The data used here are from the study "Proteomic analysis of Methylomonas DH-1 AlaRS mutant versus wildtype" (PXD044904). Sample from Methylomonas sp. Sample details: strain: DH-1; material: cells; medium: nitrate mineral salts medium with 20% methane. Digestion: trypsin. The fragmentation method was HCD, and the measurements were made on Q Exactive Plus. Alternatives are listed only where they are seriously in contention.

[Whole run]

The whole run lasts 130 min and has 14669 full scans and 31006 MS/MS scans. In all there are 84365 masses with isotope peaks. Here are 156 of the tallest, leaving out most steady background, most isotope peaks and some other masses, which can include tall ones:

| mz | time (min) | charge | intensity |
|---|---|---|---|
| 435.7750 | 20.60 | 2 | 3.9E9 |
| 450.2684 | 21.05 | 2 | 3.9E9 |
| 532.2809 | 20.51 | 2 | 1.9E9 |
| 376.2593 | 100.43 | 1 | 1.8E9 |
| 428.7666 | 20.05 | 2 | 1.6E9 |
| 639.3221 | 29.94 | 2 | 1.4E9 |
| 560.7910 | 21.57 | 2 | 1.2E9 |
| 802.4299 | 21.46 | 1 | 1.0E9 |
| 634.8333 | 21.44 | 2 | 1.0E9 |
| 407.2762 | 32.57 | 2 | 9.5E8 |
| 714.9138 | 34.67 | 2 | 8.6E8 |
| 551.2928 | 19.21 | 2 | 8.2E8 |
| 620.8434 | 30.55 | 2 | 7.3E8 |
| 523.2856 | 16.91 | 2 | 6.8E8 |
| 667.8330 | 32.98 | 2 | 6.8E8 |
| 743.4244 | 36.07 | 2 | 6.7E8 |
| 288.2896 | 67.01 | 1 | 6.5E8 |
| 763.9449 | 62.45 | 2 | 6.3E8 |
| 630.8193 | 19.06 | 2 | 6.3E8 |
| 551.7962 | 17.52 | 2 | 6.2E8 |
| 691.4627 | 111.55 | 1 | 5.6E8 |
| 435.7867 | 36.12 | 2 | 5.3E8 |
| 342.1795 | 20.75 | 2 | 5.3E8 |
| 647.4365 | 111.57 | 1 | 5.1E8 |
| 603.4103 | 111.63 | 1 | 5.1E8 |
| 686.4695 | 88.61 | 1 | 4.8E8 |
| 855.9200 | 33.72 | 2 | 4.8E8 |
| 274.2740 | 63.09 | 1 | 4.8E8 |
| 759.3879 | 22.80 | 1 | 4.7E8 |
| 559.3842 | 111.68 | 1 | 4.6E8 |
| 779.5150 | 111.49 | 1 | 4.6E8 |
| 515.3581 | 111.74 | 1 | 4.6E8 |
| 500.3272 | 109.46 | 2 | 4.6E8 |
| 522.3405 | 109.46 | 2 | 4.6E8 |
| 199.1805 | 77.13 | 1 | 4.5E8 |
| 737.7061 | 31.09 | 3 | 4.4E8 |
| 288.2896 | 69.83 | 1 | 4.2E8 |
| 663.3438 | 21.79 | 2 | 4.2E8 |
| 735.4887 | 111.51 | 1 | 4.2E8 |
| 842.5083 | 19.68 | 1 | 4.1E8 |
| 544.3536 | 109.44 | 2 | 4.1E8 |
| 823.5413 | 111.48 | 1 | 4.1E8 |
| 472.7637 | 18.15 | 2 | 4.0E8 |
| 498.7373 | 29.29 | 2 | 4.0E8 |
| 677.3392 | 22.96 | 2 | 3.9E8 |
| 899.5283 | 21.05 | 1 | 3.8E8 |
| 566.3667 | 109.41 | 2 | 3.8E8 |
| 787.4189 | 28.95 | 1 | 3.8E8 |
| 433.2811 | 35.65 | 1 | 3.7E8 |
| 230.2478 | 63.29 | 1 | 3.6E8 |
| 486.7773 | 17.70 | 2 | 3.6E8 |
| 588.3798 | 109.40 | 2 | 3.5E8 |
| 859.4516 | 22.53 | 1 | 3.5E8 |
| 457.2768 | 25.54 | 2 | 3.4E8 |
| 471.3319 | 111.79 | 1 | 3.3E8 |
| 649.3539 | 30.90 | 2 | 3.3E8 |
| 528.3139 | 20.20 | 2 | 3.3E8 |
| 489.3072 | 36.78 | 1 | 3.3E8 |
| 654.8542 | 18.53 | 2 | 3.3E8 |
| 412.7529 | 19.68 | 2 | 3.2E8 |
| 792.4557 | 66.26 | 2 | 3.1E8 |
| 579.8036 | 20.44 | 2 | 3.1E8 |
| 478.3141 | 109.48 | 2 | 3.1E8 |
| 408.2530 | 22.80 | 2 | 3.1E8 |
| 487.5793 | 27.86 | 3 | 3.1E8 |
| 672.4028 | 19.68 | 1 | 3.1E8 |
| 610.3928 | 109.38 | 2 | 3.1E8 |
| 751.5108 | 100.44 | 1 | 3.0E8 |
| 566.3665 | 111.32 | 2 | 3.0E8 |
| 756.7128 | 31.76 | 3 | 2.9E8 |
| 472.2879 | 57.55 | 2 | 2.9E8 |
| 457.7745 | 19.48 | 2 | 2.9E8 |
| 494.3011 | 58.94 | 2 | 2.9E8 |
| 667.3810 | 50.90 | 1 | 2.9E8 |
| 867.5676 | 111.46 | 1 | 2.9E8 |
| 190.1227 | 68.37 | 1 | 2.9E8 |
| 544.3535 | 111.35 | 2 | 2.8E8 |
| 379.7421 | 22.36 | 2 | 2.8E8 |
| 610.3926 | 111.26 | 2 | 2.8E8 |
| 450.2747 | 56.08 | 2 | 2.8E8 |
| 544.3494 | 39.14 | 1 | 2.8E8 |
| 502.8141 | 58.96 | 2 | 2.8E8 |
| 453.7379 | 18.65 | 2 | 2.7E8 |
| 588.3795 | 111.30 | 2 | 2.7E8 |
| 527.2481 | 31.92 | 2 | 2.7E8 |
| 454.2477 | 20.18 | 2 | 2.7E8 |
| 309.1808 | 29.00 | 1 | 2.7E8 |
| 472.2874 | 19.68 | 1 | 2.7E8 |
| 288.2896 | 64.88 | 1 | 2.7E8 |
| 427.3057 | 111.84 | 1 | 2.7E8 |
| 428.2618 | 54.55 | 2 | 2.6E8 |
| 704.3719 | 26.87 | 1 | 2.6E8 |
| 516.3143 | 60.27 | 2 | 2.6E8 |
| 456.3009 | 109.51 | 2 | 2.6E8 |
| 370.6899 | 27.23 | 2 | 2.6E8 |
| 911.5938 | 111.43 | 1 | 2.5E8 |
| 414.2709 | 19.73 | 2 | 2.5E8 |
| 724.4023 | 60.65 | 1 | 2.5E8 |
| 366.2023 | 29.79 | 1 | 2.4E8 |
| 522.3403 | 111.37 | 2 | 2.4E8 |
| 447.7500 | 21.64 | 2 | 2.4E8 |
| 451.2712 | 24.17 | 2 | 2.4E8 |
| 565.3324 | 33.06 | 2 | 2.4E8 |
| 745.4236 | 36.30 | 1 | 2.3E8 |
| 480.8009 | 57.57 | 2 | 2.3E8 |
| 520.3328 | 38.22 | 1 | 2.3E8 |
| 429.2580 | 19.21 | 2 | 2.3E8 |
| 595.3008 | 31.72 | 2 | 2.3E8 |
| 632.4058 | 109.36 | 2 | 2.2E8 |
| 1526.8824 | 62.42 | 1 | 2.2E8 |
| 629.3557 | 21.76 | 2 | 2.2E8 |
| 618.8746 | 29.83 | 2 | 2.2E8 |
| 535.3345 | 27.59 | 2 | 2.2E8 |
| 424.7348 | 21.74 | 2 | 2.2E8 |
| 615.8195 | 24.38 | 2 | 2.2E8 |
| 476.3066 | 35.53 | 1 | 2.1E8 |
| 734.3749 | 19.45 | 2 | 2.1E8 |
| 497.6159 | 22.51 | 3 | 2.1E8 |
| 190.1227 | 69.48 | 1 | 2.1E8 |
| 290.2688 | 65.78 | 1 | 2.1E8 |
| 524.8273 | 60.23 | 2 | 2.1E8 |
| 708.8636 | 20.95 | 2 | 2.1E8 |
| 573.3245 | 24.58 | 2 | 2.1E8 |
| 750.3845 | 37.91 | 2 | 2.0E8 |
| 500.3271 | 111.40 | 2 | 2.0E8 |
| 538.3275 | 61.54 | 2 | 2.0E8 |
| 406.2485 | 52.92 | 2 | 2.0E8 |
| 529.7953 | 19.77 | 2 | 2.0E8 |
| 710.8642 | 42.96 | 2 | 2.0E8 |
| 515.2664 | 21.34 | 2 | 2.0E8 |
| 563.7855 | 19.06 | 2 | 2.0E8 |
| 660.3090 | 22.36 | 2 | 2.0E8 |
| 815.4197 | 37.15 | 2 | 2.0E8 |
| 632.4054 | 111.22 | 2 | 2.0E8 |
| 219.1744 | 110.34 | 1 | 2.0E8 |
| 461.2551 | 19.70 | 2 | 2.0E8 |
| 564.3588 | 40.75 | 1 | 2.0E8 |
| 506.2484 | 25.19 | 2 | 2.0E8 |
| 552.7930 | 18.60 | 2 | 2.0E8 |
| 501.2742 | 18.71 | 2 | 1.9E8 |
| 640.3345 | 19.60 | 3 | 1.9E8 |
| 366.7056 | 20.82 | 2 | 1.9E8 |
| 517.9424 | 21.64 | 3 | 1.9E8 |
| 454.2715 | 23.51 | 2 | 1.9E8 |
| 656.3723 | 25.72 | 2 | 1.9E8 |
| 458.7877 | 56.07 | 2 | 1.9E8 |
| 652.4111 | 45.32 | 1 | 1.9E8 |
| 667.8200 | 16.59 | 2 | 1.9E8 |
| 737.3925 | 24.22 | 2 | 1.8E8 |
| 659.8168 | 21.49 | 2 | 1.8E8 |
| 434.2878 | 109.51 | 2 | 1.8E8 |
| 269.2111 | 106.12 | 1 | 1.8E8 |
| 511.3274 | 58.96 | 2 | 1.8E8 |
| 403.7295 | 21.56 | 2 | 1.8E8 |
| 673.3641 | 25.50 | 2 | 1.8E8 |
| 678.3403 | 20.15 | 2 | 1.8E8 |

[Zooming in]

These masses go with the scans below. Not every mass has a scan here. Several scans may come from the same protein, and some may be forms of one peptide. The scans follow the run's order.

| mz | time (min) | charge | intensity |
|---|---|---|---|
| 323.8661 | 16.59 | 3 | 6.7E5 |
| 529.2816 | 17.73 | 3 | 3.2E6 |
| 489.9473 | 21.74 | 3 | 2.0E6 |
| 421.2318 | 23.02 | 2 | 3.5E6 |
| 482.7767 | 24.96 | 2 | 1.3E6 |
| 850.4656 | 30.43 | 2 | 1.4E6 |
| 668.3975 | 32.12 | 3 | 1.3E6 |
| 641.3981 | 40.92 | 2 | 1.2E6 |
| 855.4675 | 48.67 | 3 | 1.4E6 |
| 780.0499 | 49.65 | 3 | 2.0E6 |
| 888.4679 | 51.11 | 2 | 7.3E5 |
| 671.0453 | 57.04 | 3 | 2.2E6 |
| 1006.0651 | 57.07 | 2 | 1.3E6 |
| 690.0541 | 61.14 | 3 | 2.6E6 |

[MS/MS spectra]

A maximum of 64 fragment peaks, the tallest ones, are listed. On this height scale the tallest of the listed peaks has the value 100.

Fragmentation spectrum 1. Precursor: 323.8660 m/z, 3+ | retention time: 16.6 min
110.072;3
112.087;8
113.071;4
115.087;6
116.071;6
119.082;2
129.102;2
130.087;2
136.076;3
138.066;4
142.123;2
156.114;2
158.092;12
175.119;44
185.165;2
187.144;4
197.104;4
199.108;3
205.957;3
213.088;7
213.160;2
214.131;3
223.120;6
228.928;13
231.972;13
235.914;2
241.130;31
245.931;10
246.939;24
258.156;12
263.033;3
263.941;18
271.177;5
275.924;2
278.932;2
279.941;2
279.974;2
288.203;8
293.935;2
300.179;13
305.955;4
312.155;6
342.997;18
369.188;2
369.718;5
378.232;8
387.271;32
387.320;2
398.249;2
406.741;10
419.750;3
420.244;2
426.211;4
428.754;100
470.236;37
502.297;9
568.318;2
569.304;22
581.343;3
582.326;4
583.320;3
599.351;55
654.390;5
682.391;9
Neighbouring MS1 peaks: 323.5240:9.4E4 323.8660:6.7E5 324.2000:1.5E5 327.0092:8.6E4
Likeliest peptide: ITRPDVLR (confidence 0.99)
Protein: TetR family transcriptional regulator (A1332_22405, A0A177LTD7, Methylomonas methanica)
Annotation: 175.119: y1 | 288.203: y2 | 387.271: y3 | 502.297: y4 | 599.351: y5 | 300.179: y5++ | 378.232: y6++ | 428.754: y7++ | 583.320: b5 | 682.391: b6 | 158.092: y1-NH3 | 271.177: y2-NH3 | 581.343: y5-H2O | 582.326: y5-NH3 | 369.718: y6-NH3++ | 419.750: y7-H2O++ | 420.244: y7-NH3++ | 187.144: a2 | 654.390: a6 | 185.165: VL-CO internal | 213.088: PD internal | 213.160: VL internal | 258.156: TR internal | 312.155: PDV internal | 369.188: RPD internal | 470.236: TRPD internal | 112.087: R-NH3 immonium

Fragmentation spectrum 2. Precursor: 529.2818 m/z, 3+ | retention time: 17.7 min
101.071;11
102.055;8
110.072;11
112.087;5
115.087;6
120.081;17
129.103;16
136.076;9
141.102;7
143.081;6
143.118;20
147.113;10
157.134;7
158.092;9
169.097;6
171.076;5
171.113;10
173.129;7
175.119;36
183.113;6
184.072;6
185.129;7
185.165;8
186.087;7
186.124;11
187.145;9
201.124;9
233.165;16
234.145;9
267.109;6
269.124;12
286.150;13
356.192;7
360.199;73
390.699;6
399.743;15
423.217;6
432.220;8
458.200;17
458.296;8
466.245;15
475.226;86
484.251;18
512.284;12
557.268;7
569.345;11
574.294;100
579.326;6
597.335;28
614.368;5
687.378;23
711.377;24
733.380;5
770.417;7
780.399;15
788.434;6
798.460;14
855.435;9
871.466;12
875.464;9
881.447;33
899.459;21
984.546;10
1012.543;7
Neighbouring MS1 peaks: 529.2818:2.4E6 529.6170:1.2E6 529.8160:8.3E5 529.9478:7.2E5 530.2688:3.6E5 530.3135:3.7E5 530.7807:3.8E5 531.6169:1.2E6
Likeliest peptide: ERPTINSTIVN(+0.98)GQR (confidence 0.99)
Protein: Dihydrolipoamide acetyltransferase component of pyruvate dehydrogenase complex (A1507_06840, A0A177NN80, Methylomonas koyamae)
Annotation: 175.119: y1 | 360.199: y3 | 475.226: y4 | 574.294: y5 | 687.378: y6 | 788.434: y7 | 875.464: y8 | 286.150: b2 | 484.251: b4 | 597.335: b5 | 711.377: b6 | 356.192: b6++ | 899.459: b8 | 1012.543: b9 | 158.092: y1-NH3 | 458.200: y4-NH3 | 557.268: y5-NH3 | 770.417: y7-H2O | 269.124: b2-NH3 | 466.245: b4-H2O | 579.326: b5-H2O | 780.399: b7-H2O | 881.447: b8-H2O | 102.055: a1 | 569.345: a5 | 871.466: a8 | 984.546: a9 | 186.087: GQ internal | 101.071: Q immonium | 112.087: R-NH3 immonium

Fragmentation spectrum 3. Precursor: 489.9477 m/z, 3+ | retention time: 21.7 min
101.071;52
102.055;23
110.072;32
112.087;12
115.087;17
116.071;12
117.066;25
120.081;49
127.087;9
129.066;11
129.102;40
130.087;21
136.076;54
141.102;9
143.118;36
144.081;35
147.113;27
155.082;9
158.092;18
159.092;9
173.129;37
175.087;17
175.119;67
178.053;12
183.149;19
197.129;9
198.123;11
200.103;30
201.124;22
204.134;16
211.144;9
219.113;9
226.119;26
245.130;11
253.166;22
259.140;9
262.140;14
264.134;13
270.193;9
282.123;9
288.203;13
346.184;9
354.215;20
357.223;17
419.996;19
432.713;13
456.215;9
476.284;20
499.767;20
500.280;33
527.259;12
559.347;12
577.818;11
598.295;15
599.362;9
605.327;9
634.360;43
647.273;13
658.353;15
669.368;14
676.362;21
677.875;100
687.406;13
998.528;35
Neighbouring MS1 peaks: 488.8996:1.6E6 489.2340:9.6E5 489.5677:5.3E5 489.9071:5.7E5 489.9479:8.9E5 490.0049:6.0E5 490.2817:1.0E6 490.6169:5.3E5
Likeliest peptide: LSLRPPQAESLTR (confidence 0.99)
Protein: Type III restriction endonuclease subunit R (A1356_20115, A0A291II28, Methylomonas koyamae)
Annotation: 175.119: y1 | 476.284: y4 | 605.327: y5 | 676.362: y6 | 998.528: y9 | 499.767: y9++ | 577.818: y10++ | 634.360: y11++ | 677.875: y12++ | 201.124: b2 | 158.092: y1-NH3 | 259.140: y2-NH3 | 658.353: y6-H2O | 669.368: y12-NH3++ | 173.129: a2 | 357.223: SLR internal | 101.071: Q immonium | 102.055: E immonium | 112.087: R-NH3 immonium

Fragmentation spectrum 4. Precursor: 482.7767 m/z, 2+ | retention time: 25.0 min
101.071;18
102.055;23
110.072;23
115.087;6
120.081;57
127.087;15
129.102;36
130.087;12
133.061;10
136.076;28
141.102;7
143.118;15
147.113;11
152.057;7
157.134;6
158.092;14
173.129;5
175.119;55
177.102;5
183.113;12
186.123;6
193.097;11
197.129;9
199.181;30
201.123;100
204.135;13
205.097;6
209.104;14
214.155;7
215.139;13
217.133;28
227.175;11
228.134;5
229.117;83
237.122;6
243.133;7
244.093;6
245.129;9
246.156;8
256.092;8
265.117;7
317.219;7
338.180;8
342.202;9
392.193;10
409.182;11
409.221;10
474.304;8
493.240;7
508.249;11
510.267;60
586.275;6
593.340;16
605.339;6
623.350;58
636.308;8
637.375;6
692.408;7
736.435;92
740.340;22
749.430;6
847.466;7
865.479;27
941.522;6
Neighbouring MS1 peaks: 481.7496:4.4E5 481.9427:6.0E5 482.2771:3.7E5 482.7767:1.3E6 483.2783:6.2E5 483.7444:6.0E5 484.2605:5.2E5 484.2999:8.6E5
Likeliest peptide: VELLTYAR (confidence 0.99)
Protein: Type III restriction endonuclease subunit R (A1356_20115, A0A291II28, Methylomonas koyamae)
Annotation: 175.119: y1 | 246.156: y2 | 409.221: y3 | 510.267: y4 | 623.350: y5 | 736.435: y6 | 865.479: y7 | 229.117: b2 | 342.202: b3 | 158.092: y1-NH3 | 392.193: y3-NH3 | 493.240: y4-NH3 | 605.339: y5-H2O | 847.466: y7-H2O | 201.123: a2 | 197.129: LT-H2O internal | 199.181: LL-CO internal | 215.139: LT internal | 227.175: LL internal | 237.122: TY-CO internal | 243.133: EL internal | 265.117: TY internal | 102.055: E immonium | 136.076: Y immonium

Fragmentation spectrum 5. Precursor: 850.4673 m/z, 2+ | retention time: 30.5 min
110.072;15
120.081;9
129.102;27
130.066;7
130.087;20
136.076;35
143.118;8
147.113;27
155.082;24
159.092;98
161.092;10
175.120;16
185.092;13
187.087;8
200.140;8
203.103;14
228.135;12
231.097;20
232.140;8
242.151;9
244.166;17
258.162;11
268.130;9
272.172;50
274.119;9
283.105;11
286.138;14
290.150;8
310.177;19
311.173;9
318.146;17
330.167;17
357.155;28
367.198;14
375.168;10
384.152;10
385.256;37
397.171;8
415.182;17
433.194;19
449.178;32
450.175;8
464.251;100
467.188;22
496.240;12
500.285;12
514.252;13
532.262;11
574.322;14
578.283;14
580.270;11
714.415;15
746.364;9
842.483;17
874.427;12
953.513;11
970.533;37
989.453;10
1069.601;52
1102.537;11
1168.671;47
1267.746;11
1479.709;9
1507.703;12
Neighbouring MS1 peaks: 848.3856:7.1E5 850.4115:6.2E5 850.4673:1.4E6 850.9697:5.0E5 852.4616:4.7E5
Likeliest peptide: TTTEVVVQQTIDIPR (confidence 0.99)
Protein: Type III restriction endonuclease subunit R (A1356_20115, A0A291II28, Methylomonas koyamae)
Annotation: 175.120: y1 | 272.172: y2 | 385.256: y3 | 500.285: y4 | 714.415: y6 | 970.533: y8 | 1069.601: y9 | 1168.671: y10 | 1267.746: y11 | 203.103: b2 | 433.194: b4 | 532.262: b5 | 953.513: y8-NH3 | 185.092: b2-H2O | 286.138: b3-H2O | 415.182: b4-H2O | 514.252: b5-H2O | 330.167: TEV internal

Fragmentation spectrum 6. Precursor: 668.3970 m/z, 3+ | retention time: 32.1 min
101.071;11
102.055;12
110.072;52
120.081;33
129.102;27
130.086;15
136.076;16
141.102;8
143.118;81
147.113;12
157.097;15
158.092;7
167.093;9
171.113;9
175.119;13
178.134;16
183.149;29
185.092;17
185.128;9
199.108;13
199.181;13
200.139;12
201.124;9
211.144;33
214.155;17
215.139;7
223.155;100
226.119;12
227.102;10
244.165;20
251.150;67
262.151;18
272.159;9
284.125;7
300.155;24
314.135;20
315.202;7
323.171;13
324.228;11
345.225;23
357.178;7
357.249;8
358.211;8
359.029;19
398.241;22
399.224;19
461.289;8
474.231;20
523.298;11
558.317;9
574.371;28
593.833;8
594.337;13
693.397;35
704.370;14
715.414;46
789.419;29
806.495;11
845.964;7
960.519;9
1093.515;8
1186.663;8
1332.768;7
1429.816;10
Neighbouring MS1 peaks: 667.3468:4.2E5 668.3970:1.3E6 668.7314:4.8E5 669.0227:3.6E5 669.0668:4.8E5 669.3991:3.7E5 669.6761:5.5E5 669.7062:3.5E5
Likeliest peptide: HIPILPPQTSLIVAHAAPK (confidence 0.99)
Protein: Dihydrolipoamide acetyltransferase component of pyruvate dehydrogenase complex (A1507_06840, A0A177NN80, Methylomonas koyamae)
Annotation: 147.113: y1 | 244.165: y2 | 315.202: y3 | 523.298: y5 | 262.151: y5++ | 594.337: y6 | 693.397: y7 | 806.495: y8 | 1332.768: y13 | 1429.816: y14 | 715.414: y14++ | 251.150: b2 | 461.289: b4 | 574.371: b5 | 129.102: y1-H2O | 130.086: y1-NH3 | 223.155: a2 | 323.171: PPQ internal | 324.228: IPI internal | 101.071: Q immonium | 110.072: H immonium

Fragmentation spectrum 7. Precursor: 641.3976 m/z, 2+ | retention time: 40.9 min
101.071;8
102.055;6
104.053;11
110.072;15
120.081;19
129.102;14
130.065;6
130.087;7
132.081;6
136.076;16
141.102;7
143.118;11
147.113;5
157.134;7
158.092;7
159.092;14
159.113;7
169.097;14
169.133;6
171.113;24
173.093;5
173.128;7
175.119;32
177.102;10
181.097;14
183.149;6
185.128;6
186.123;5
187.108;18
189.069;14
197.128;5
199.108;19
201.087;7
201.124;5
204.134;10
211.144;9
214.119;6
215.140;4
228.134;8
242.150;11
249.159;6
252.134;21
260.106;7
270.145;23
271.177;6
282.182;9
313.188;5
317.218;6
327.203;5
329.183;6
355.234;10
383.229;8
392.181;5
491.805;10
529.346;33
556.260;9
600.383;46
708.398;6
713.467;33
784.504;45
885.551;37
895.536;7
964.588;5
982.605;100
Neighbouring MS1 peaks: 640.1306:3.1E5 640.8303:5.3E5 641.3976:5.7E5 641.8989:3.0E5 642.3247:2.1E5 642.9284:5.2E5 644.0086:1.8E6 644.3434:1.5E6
Likeliest peptide: VSIPTALAGALIR (confidence 0.99)
Protein: Phosphatidylglycerol--prolipoprotein diacylglyceryl transferase (lgt, A0ABY2CSE3, Methylomonas methanica)
Annotation: 175.119: y1 | 529.346: y5 | 600.383: y6 | 713.467: y7 | 784.504: y8 | 885.551: y9 | 982.605: y10 | 491.805: y10++ | 187.108: b2 | 158.092: y1-NH3 | 271.177: y2-NH3 | 964.588: y10-H2O | 169.097: b2-H2O | 282.182: b3-H2O | 159.113: a2 | 157.134: AL-CO internal | 171.113: PT-CO internal | 173.093: TA internal | 173.128: SI-CO internal | 181.097: PT-H2O internal | 183.149: IP-CO internal | 185.128: AL internal | 199.108: PT internal | 201.124: SI internal | 211.144: IP internal | 242.150: LAG internal | 252.134: PTA-H2O internal | 270.145: PTA internal | 313.188: ALAG internal | 355.234: GALI internal | 383.229: IPTA internal

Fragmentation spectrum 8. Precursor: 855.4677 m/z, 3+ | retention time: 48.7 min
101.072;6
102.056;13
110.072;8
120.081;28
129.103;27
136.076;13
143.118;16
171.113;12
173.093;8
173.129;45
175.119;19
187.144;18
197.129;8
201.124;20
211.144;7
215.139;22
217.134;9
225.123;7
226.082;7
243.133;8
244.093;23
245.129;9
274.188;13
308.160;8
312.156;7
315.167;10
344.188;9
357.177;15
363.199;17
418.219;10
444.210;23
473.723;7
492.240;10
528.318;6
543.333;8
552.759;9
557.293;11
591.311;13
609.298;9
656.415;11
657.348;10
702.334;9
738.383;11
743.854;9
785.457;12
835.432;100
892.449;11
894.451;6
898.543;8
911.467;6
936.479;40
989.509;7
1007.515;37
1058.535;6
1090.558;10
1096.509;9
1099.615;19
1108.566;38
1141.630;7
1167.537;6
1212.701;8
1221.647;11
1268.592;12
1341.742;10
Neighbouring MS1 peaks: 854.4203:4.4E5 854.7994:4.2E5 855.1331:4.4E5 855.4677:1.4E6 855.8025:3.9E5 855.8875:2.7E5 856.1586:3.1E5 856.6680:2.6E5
Likeliest peptide: SINELKPLFGLELTATPFVESTR via the M+2 peak (confidence 0.99)
Protein: Type III restriction endonuclease subunit R (A1356_20115, A0A291II28, Methylomonas koyamae)
Annotation: 175.119: y1 | 363.199: y3 | 492.240: y4 | 591.311: y5 | 738.383: y6 | 835.432: y7 | 418.219: y7++ | 936.479: y8 | 1007.515: y9 | 1108.566: y10 | 1221.647: y11 | 201.124: b2 | 315.167: b3 | 444.210: b4 | 557.293: b5 | 1099.615: b10 | 1212.701: b11 | 1341.742: b12 | 989.509: y9-H2O | 1090.558: y10-H2O | 173.129: a2 | 143.118: GL-CO internal | 171.113: GL internal | 173.093: TA internal | 187.144: LT-CO internal | 197.129: LT-H2O internal | 211.144: PL internal | 215.139: LT internal | 217.134: PF-CO internal | 225.123: EL-H2O internal | 226.082: NE-H2O internal | 243.133: EL internal | 244.093: NE internal | 245.129: PF internal | 357.177: INE internal | 528.318: PLFGL internal | 102.056: E immonium | 120.081: F immonium

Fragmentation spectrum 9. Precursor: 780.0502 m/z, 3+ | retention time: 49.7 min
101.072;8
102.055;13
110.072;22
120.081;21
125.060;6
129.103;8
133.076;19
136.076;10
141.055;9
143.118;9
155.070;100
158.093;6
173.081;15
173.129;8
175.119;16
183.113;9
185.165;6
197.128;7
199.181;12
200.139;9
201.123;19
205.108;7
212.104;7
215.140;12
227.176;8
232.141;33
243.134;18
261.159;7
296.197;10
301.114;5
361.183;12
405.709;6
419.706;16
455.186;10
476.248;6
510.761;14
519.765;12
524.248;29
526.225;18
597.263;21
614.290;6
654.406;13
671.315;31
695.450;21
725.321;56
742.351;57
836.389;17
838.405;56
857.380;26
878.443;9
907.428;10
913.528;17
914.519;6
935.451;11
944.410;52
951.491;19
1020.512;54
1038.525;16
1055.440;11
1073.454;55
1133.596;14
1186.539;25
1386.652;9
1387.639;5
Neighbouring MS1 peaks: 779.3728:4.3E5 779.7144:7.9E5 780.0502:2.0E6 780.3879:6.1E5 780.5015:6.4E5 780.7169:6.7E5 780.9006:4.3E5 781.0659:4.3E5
Likeliest peptide: DTTHAAQLLSLLESDAFYEGR via the M+1 peak (confidence 0.99)
Protein: Type III restriction endonuclease subunit R (A1356_20115, A0A291II28, Methylomonas koyamae)
Annotation: 175.119: y1 | 232.141: y2 | 361.183: y3 | 524.248: y4 | 671.315: y5 | 742.351: y6 | 857.380: y7 | 944.410: y8 | 1073.454: y9 | 1186.539: y10 | 1386.652: y12 | 455.186: b4 | 526.225: b5 | 597.263: b6 | 725.321: b7 | 838.405: b8 | 419.706: b8++ | 951.491: b9 | 476.248: b9++ | 1038.525: b10 | 519.765: b10++ | 158.093: y1-NH3 | 1055.440: y9-H2O | 1020.512: b10-H2O | 510.761: b10-H2O++ | 1133.596: b11-H2O | 173.129: LS-CO internal | 183.113: LS-H2O internal | 199.181: LL-CO internal | 201.123: LS internal | 215.140: LE-CO internal | 227.176: LL internal | 243.134: LE internal | 101.072: Q immonium | 102.055: E immonium | 110.072: H immonium | 120.081: F immonium | 136.076: Y immonium

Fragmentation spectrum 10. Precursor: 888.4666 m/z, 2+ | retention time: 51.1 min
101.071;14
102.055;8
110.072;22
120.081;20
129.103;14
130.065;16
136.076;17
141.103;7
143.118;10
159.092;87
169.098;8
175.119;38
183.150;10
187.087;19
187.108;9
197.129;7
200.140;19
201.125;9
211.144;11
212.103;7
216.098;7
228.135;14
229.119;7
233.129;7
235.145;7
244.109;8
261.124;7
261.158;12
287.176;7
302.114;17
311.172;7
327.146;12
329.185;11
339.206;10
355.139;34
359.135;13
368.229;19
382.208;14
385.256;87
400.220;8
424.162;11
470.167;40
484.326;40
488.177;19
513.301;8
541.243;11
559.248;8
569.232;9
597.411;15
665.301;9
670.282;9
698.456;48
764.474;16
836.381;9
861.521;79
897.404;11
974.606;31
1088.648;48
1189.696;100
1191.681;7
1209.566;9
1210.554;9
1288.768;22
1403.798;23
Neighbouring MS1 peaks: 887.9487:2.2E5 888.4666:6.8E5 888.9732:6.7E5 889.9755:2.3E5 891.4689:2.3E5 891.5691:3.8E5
Likeliest peptide: EGWDVTNLYTIVPLR (confidence 0.99)
Protein: Type III restriction endonuclease subunit R (A1356_20115, A0A291II28, Methylomonas koyamae)
Annotation: 175.119: y1 | 385.256: y3 | 484.326: y4 | 597.411: y5 | 698.456: y6 | 861.521: y7 | 974.606: y8 | 1088.648: y9 | 1189.696: y10 | 1288.768: y11 | 1403.798: y12 | 488.177: b4 | 368.229: y3-NH3 | 355.139: b3-H2O | 470.167: b4-H2O | 569.232: b5-H2O | 670.282: b6-H2O | 897.404: b8-H2O | 102.055: a1 | 183.150: PL-CO internal | 197.129: VP internal | 200.140: NL-CO internal | 201.125: VT internal | 211.144: PL internal | 216.098: TN internal | 228.135: NL internal | 244.109: GW internal | 302.114: WD internal | 311.172: TNL-H2O internal | 329.185: TNL internal | 359.135: GWD internal | 136.076: Y immonium | 159.092: W immonium

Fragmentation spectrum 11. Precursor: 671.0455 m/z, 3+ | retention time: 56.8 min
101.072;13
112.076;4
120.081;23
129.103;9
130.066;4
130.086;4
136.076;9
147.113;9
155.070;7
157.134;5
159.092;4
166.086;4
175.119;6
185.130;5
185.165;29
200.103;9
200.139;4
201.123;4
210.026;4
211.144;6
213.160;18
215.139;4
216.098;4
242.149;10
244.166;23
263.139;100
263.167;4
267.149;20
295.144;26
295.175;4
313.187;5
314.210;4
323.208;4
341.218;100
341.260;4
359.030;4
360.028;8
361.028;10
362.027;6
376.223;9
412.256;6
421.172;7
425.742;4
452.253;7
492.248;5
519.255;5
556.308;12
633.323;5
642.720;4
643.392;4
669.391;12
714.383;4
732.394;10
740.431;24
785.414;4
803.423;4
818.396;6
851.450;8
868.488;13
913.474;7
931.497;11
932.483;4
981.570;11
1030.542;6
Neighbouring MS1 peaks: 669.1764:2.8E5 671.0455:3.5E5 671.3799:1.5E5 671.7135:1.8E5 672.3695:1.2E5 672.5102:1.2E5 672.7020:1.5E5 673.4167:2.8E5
Likeliest peptide: VLTGFDVAQVLQALSQPPK (confidence 0.99)
Protein: Dihydrolipoamide acetyltransferase component of pyruvate dehydrogenase complex (A1507_06840, A0A177NN80, Methylomonas koyamae)
Annotation: 147.113: y1 | 244.166: y2 | 341.218: y3 | 556.308: y5 | 669.391: y6 | 740.431: y7 | 868.488: y8 | 981.570: y9 | 213.160: b2 | 314.210: b3 | 633.323: b6 | 732.394: b7 | 803.423: b8 | 931.497: b9 | 129.103: y1-H2O | 130.086: y1-NH3 | 323.208: y3-H2O | 452.253: y4-NH3 | 425.742: y8-H2O++ | 714.383: b7-H2O | 785.414: b8-H2O | 913.474: b9-H2O | 185.165: a2 | 157.134: AL-CO internal | 185.130: AL internal | 200.103: AQ internal | 201.123: LS internal | 215.139: LT internal | 216.098: SQ internal | 242.149: LQ internal | 313.187: LQA internal | 412.256: AQVL internal | 421.172: TGFD internal | 101.072: Q immonium | 120.081: F immonium

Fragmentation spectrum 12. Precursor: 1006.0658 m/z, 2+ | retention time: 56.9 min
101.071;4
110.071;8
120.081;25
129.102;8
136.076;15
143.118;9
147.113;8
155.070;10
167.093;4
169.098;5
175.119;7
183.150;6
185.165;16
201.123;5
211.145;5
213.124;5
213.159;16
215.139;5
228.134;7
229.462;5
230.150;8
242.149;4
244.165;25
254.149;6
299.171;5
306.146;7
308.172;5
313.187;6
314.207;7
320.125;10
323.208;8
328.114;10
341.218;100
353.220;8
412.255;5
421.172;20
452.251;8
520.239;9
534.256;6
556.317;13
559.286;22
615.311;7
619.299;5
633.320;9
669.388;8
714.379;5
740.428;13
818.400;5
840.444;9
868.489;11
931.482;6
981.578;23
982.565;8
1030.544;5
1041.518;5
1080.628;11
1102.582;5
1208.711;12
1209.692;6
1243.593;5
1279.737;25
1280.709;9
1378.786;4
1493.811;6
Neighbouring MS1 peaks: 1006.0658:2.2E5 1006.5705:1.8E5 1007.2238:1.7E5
Same neutral mass as scan 11, at another charge and at about the same time. The peaks in common include scan 11's y1, y2, y3, y5, y6, y7, y8 and y9.
Likeliest peptide: VLTGFDVAQVLQALSQPPK (confidence 0.99)
Protein: Dihydrolipoamide acetyltransferase component of pyruvate dehydrogenase complex (A1507_06840, A0A177NN80, Methylomonas koyamae)
Annotation: 147.113: y1 | 244.165: y2 | 341.218: y3 | 556.317: y5 | 669.388: y6 | 740.428: y7 | 868.489: y8 | 981.578: y9 | 1080.628: y10 | 1208.711: y11 | 1279.737: y12 | 1378.786: y13 | 1493.811: y14 | 213.159: b2 | 314.207: b3 | 633.320: b6 | 931.482: b9 | 1030.544: b10 | 129.102: y1-H2O | 323.208: y3-H2O | 452.251: y4-NH3 | 840.444: y16-H2O++ | 353.220: b4-H2O | 615.311: b6-H2O | 714.379: b7-H2O | 185.165: a2 | 201.123: LS internal | 215.139: LT internal | 228.134: QV internal | 242.149: LQ internal | 299.171: VAQ internal | 306.146: TGF internal | 313.187: LQA internal | 320.125: GFD internal | 412.255: AQVL internal | 421.172: TGFD internal | 101.071: Q immonium | 120.081: F immonium

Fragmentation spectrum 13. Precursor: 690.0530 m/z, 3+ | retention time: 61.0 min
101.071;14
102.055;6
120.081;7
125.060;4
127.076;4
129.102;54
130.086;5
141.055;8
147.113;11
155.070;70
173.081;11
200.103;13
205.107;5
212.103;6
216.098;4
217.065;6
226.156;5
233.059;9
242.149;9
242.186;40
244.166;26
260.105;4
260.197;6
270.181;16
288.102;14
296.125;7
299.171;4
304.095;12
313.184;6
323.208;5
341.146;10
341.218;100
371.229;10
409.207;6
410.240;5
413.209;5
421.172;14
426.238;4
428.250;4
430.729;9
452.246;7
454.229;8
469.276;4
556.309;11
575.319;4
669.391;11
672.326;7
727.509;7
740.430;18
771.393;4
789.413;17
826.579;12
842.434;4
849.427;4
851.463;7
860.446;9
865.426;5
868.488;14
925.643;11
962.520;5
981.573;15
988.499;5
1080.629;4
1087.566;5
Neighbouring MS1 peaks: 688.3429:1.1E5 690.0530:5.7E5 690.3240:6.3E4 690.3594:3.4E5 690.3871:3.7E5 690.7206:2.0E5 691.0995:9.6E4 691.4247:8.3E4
Compared with scan 12, this peptide measures about 57.02 Da heavier. Shared peaks include that scan's y1, y2, y3, y5, y6, y7, y8 and y9. Moved by the same mass: scan 12's b2 to 270.181, b3 to 371.229.
Likeliest peptide: (+57.02)-VLTGFDVAQVLQALSQPPK (confidence 0.70)
Protein: Dihydrolipoamide acetyltransferase component of pyruvate dehydrogenase complex (A1507_06840, A0A177NN80, Methylomonas koyamae), if the peptide is right
Annotation: 147.113: y1 | 244.166: y2 | 341.218: y3 | 469.276: y4 | 556.309: y5 | 669.391: y6 | 740.430: y7 | 868.488: y8 | 981.573: y9 | 270.181: b2 | 371.229: b3 | 428.250: b4 | 575.319: b5 | 789.413: b7 | 860.446: b8 | 130.086: y1-NH3 | 226.156: y2-H2O | 323.208: y3-H2O | 452.246: y4-NH3 | 851.463: y8-NH3 | 426.238: y8-NH3++ | 410.240: b4-H2O | 842.434: b8-H2O | 129.102: a1 | 242.186: a2 | 200.103: AQ internal | 216.098: SQ internal | 242.149: LQ internal | 299.171: VAQ internal | 421.172: TGFD internal | 101.071: Q immonium | 120.081: F immonium

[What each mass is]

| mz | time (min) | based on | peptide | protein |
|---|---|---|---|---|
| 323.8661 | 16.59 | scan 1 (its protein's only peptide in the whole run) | ITRPDVLR | TetR family transcriptional regulator (A0A177LTD7) (rests on one peptide) |
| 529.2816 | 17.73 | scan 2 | ERPTINSTIVN(+0.98)GQR | Dihydrolipoamide acetyltransferase component of pyruvate dehydrogenase complex (A0A177NN80) |
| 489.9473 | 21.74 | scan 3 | LSLRPPQAESLTR | Type III restriction endonuclease subunit R (A0A291II28) |
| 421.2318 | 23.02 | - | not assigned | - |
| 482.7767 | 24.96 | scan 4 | VELLTYAR | Type III restriction endonuclease subunit R (A0A291II28) |
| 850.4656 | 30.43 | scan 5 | TTTEVVVQQTIDIPR | Type III restriction endonuclease subunit R (A0A291II28) |
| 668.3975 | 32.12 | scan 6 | HIPILPPQTSLIVAHAAPK | Dihydrolipoamide acetyltransferase component of pyruvate dehydrogenase complex (A0A177NN80) |
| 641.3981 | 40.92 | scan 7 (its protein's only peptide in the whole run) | VSIPTALAGALIR | lgt (rests on one peptide) |
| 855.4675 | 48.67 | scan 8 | SINELKPLFGLELTATPFVESTR via the M+2 peak | Type III restriction endonuclease subunit R (A0A291II28) |
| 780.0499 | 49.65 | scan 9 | DTTHAAQLLSLLESDAFYEGR via the M+1 peak | Type III restriction endonuclease subunit R (A0A291II28) |
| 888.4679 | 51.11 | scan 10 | EGWDVTNLYTIVPLR | Type III restriction endonuclease subunit R (A0A291II28) |
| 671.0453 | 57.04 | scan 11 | VLTGFDVAQVLQALSQPPK | Dihydrolipoamide acetyltransferase component of pyruvate dehydrogenase complex (A0A177NN80) |
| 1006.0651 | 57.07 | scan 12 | VLTGFDVAQVLQALSQPPK | Dihydrolipoamide acetyltransferase component of pyruvate dehydrogenase complex (A0A177NN80) |
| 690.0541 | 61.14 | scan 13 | (+57.02)-VLTGFDVAQVLQALSQPPK (uncertain) | Dihydrolipoamide acetyltransferase component of pyruvate dehydrogenase complex (A0A177NN80), if the peptide is right |

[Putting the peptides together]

- Scans 2, 6, 11 and 12: 3 peptides of Dihydrolipoamide acetyltransferase component of pyruvate dehydrogenase complex (A1507_06840, A0A177NN80, Methylomonas koyamae). These scans cover residues 231-244, 317-335 and 350-368 of its 368 residues. Scan 13 may belong here too.
- Scans 3, 4, 5, 8, 9 and 10: 6 peptides of Type III restriction endonuclease subunit R (A1356_20115, A0A291II28, Methylomonas koyamae). These scans cover residues 13-25, 218-240, 301-308, 325-345, 390-404 and 587-601 of its 926 residues.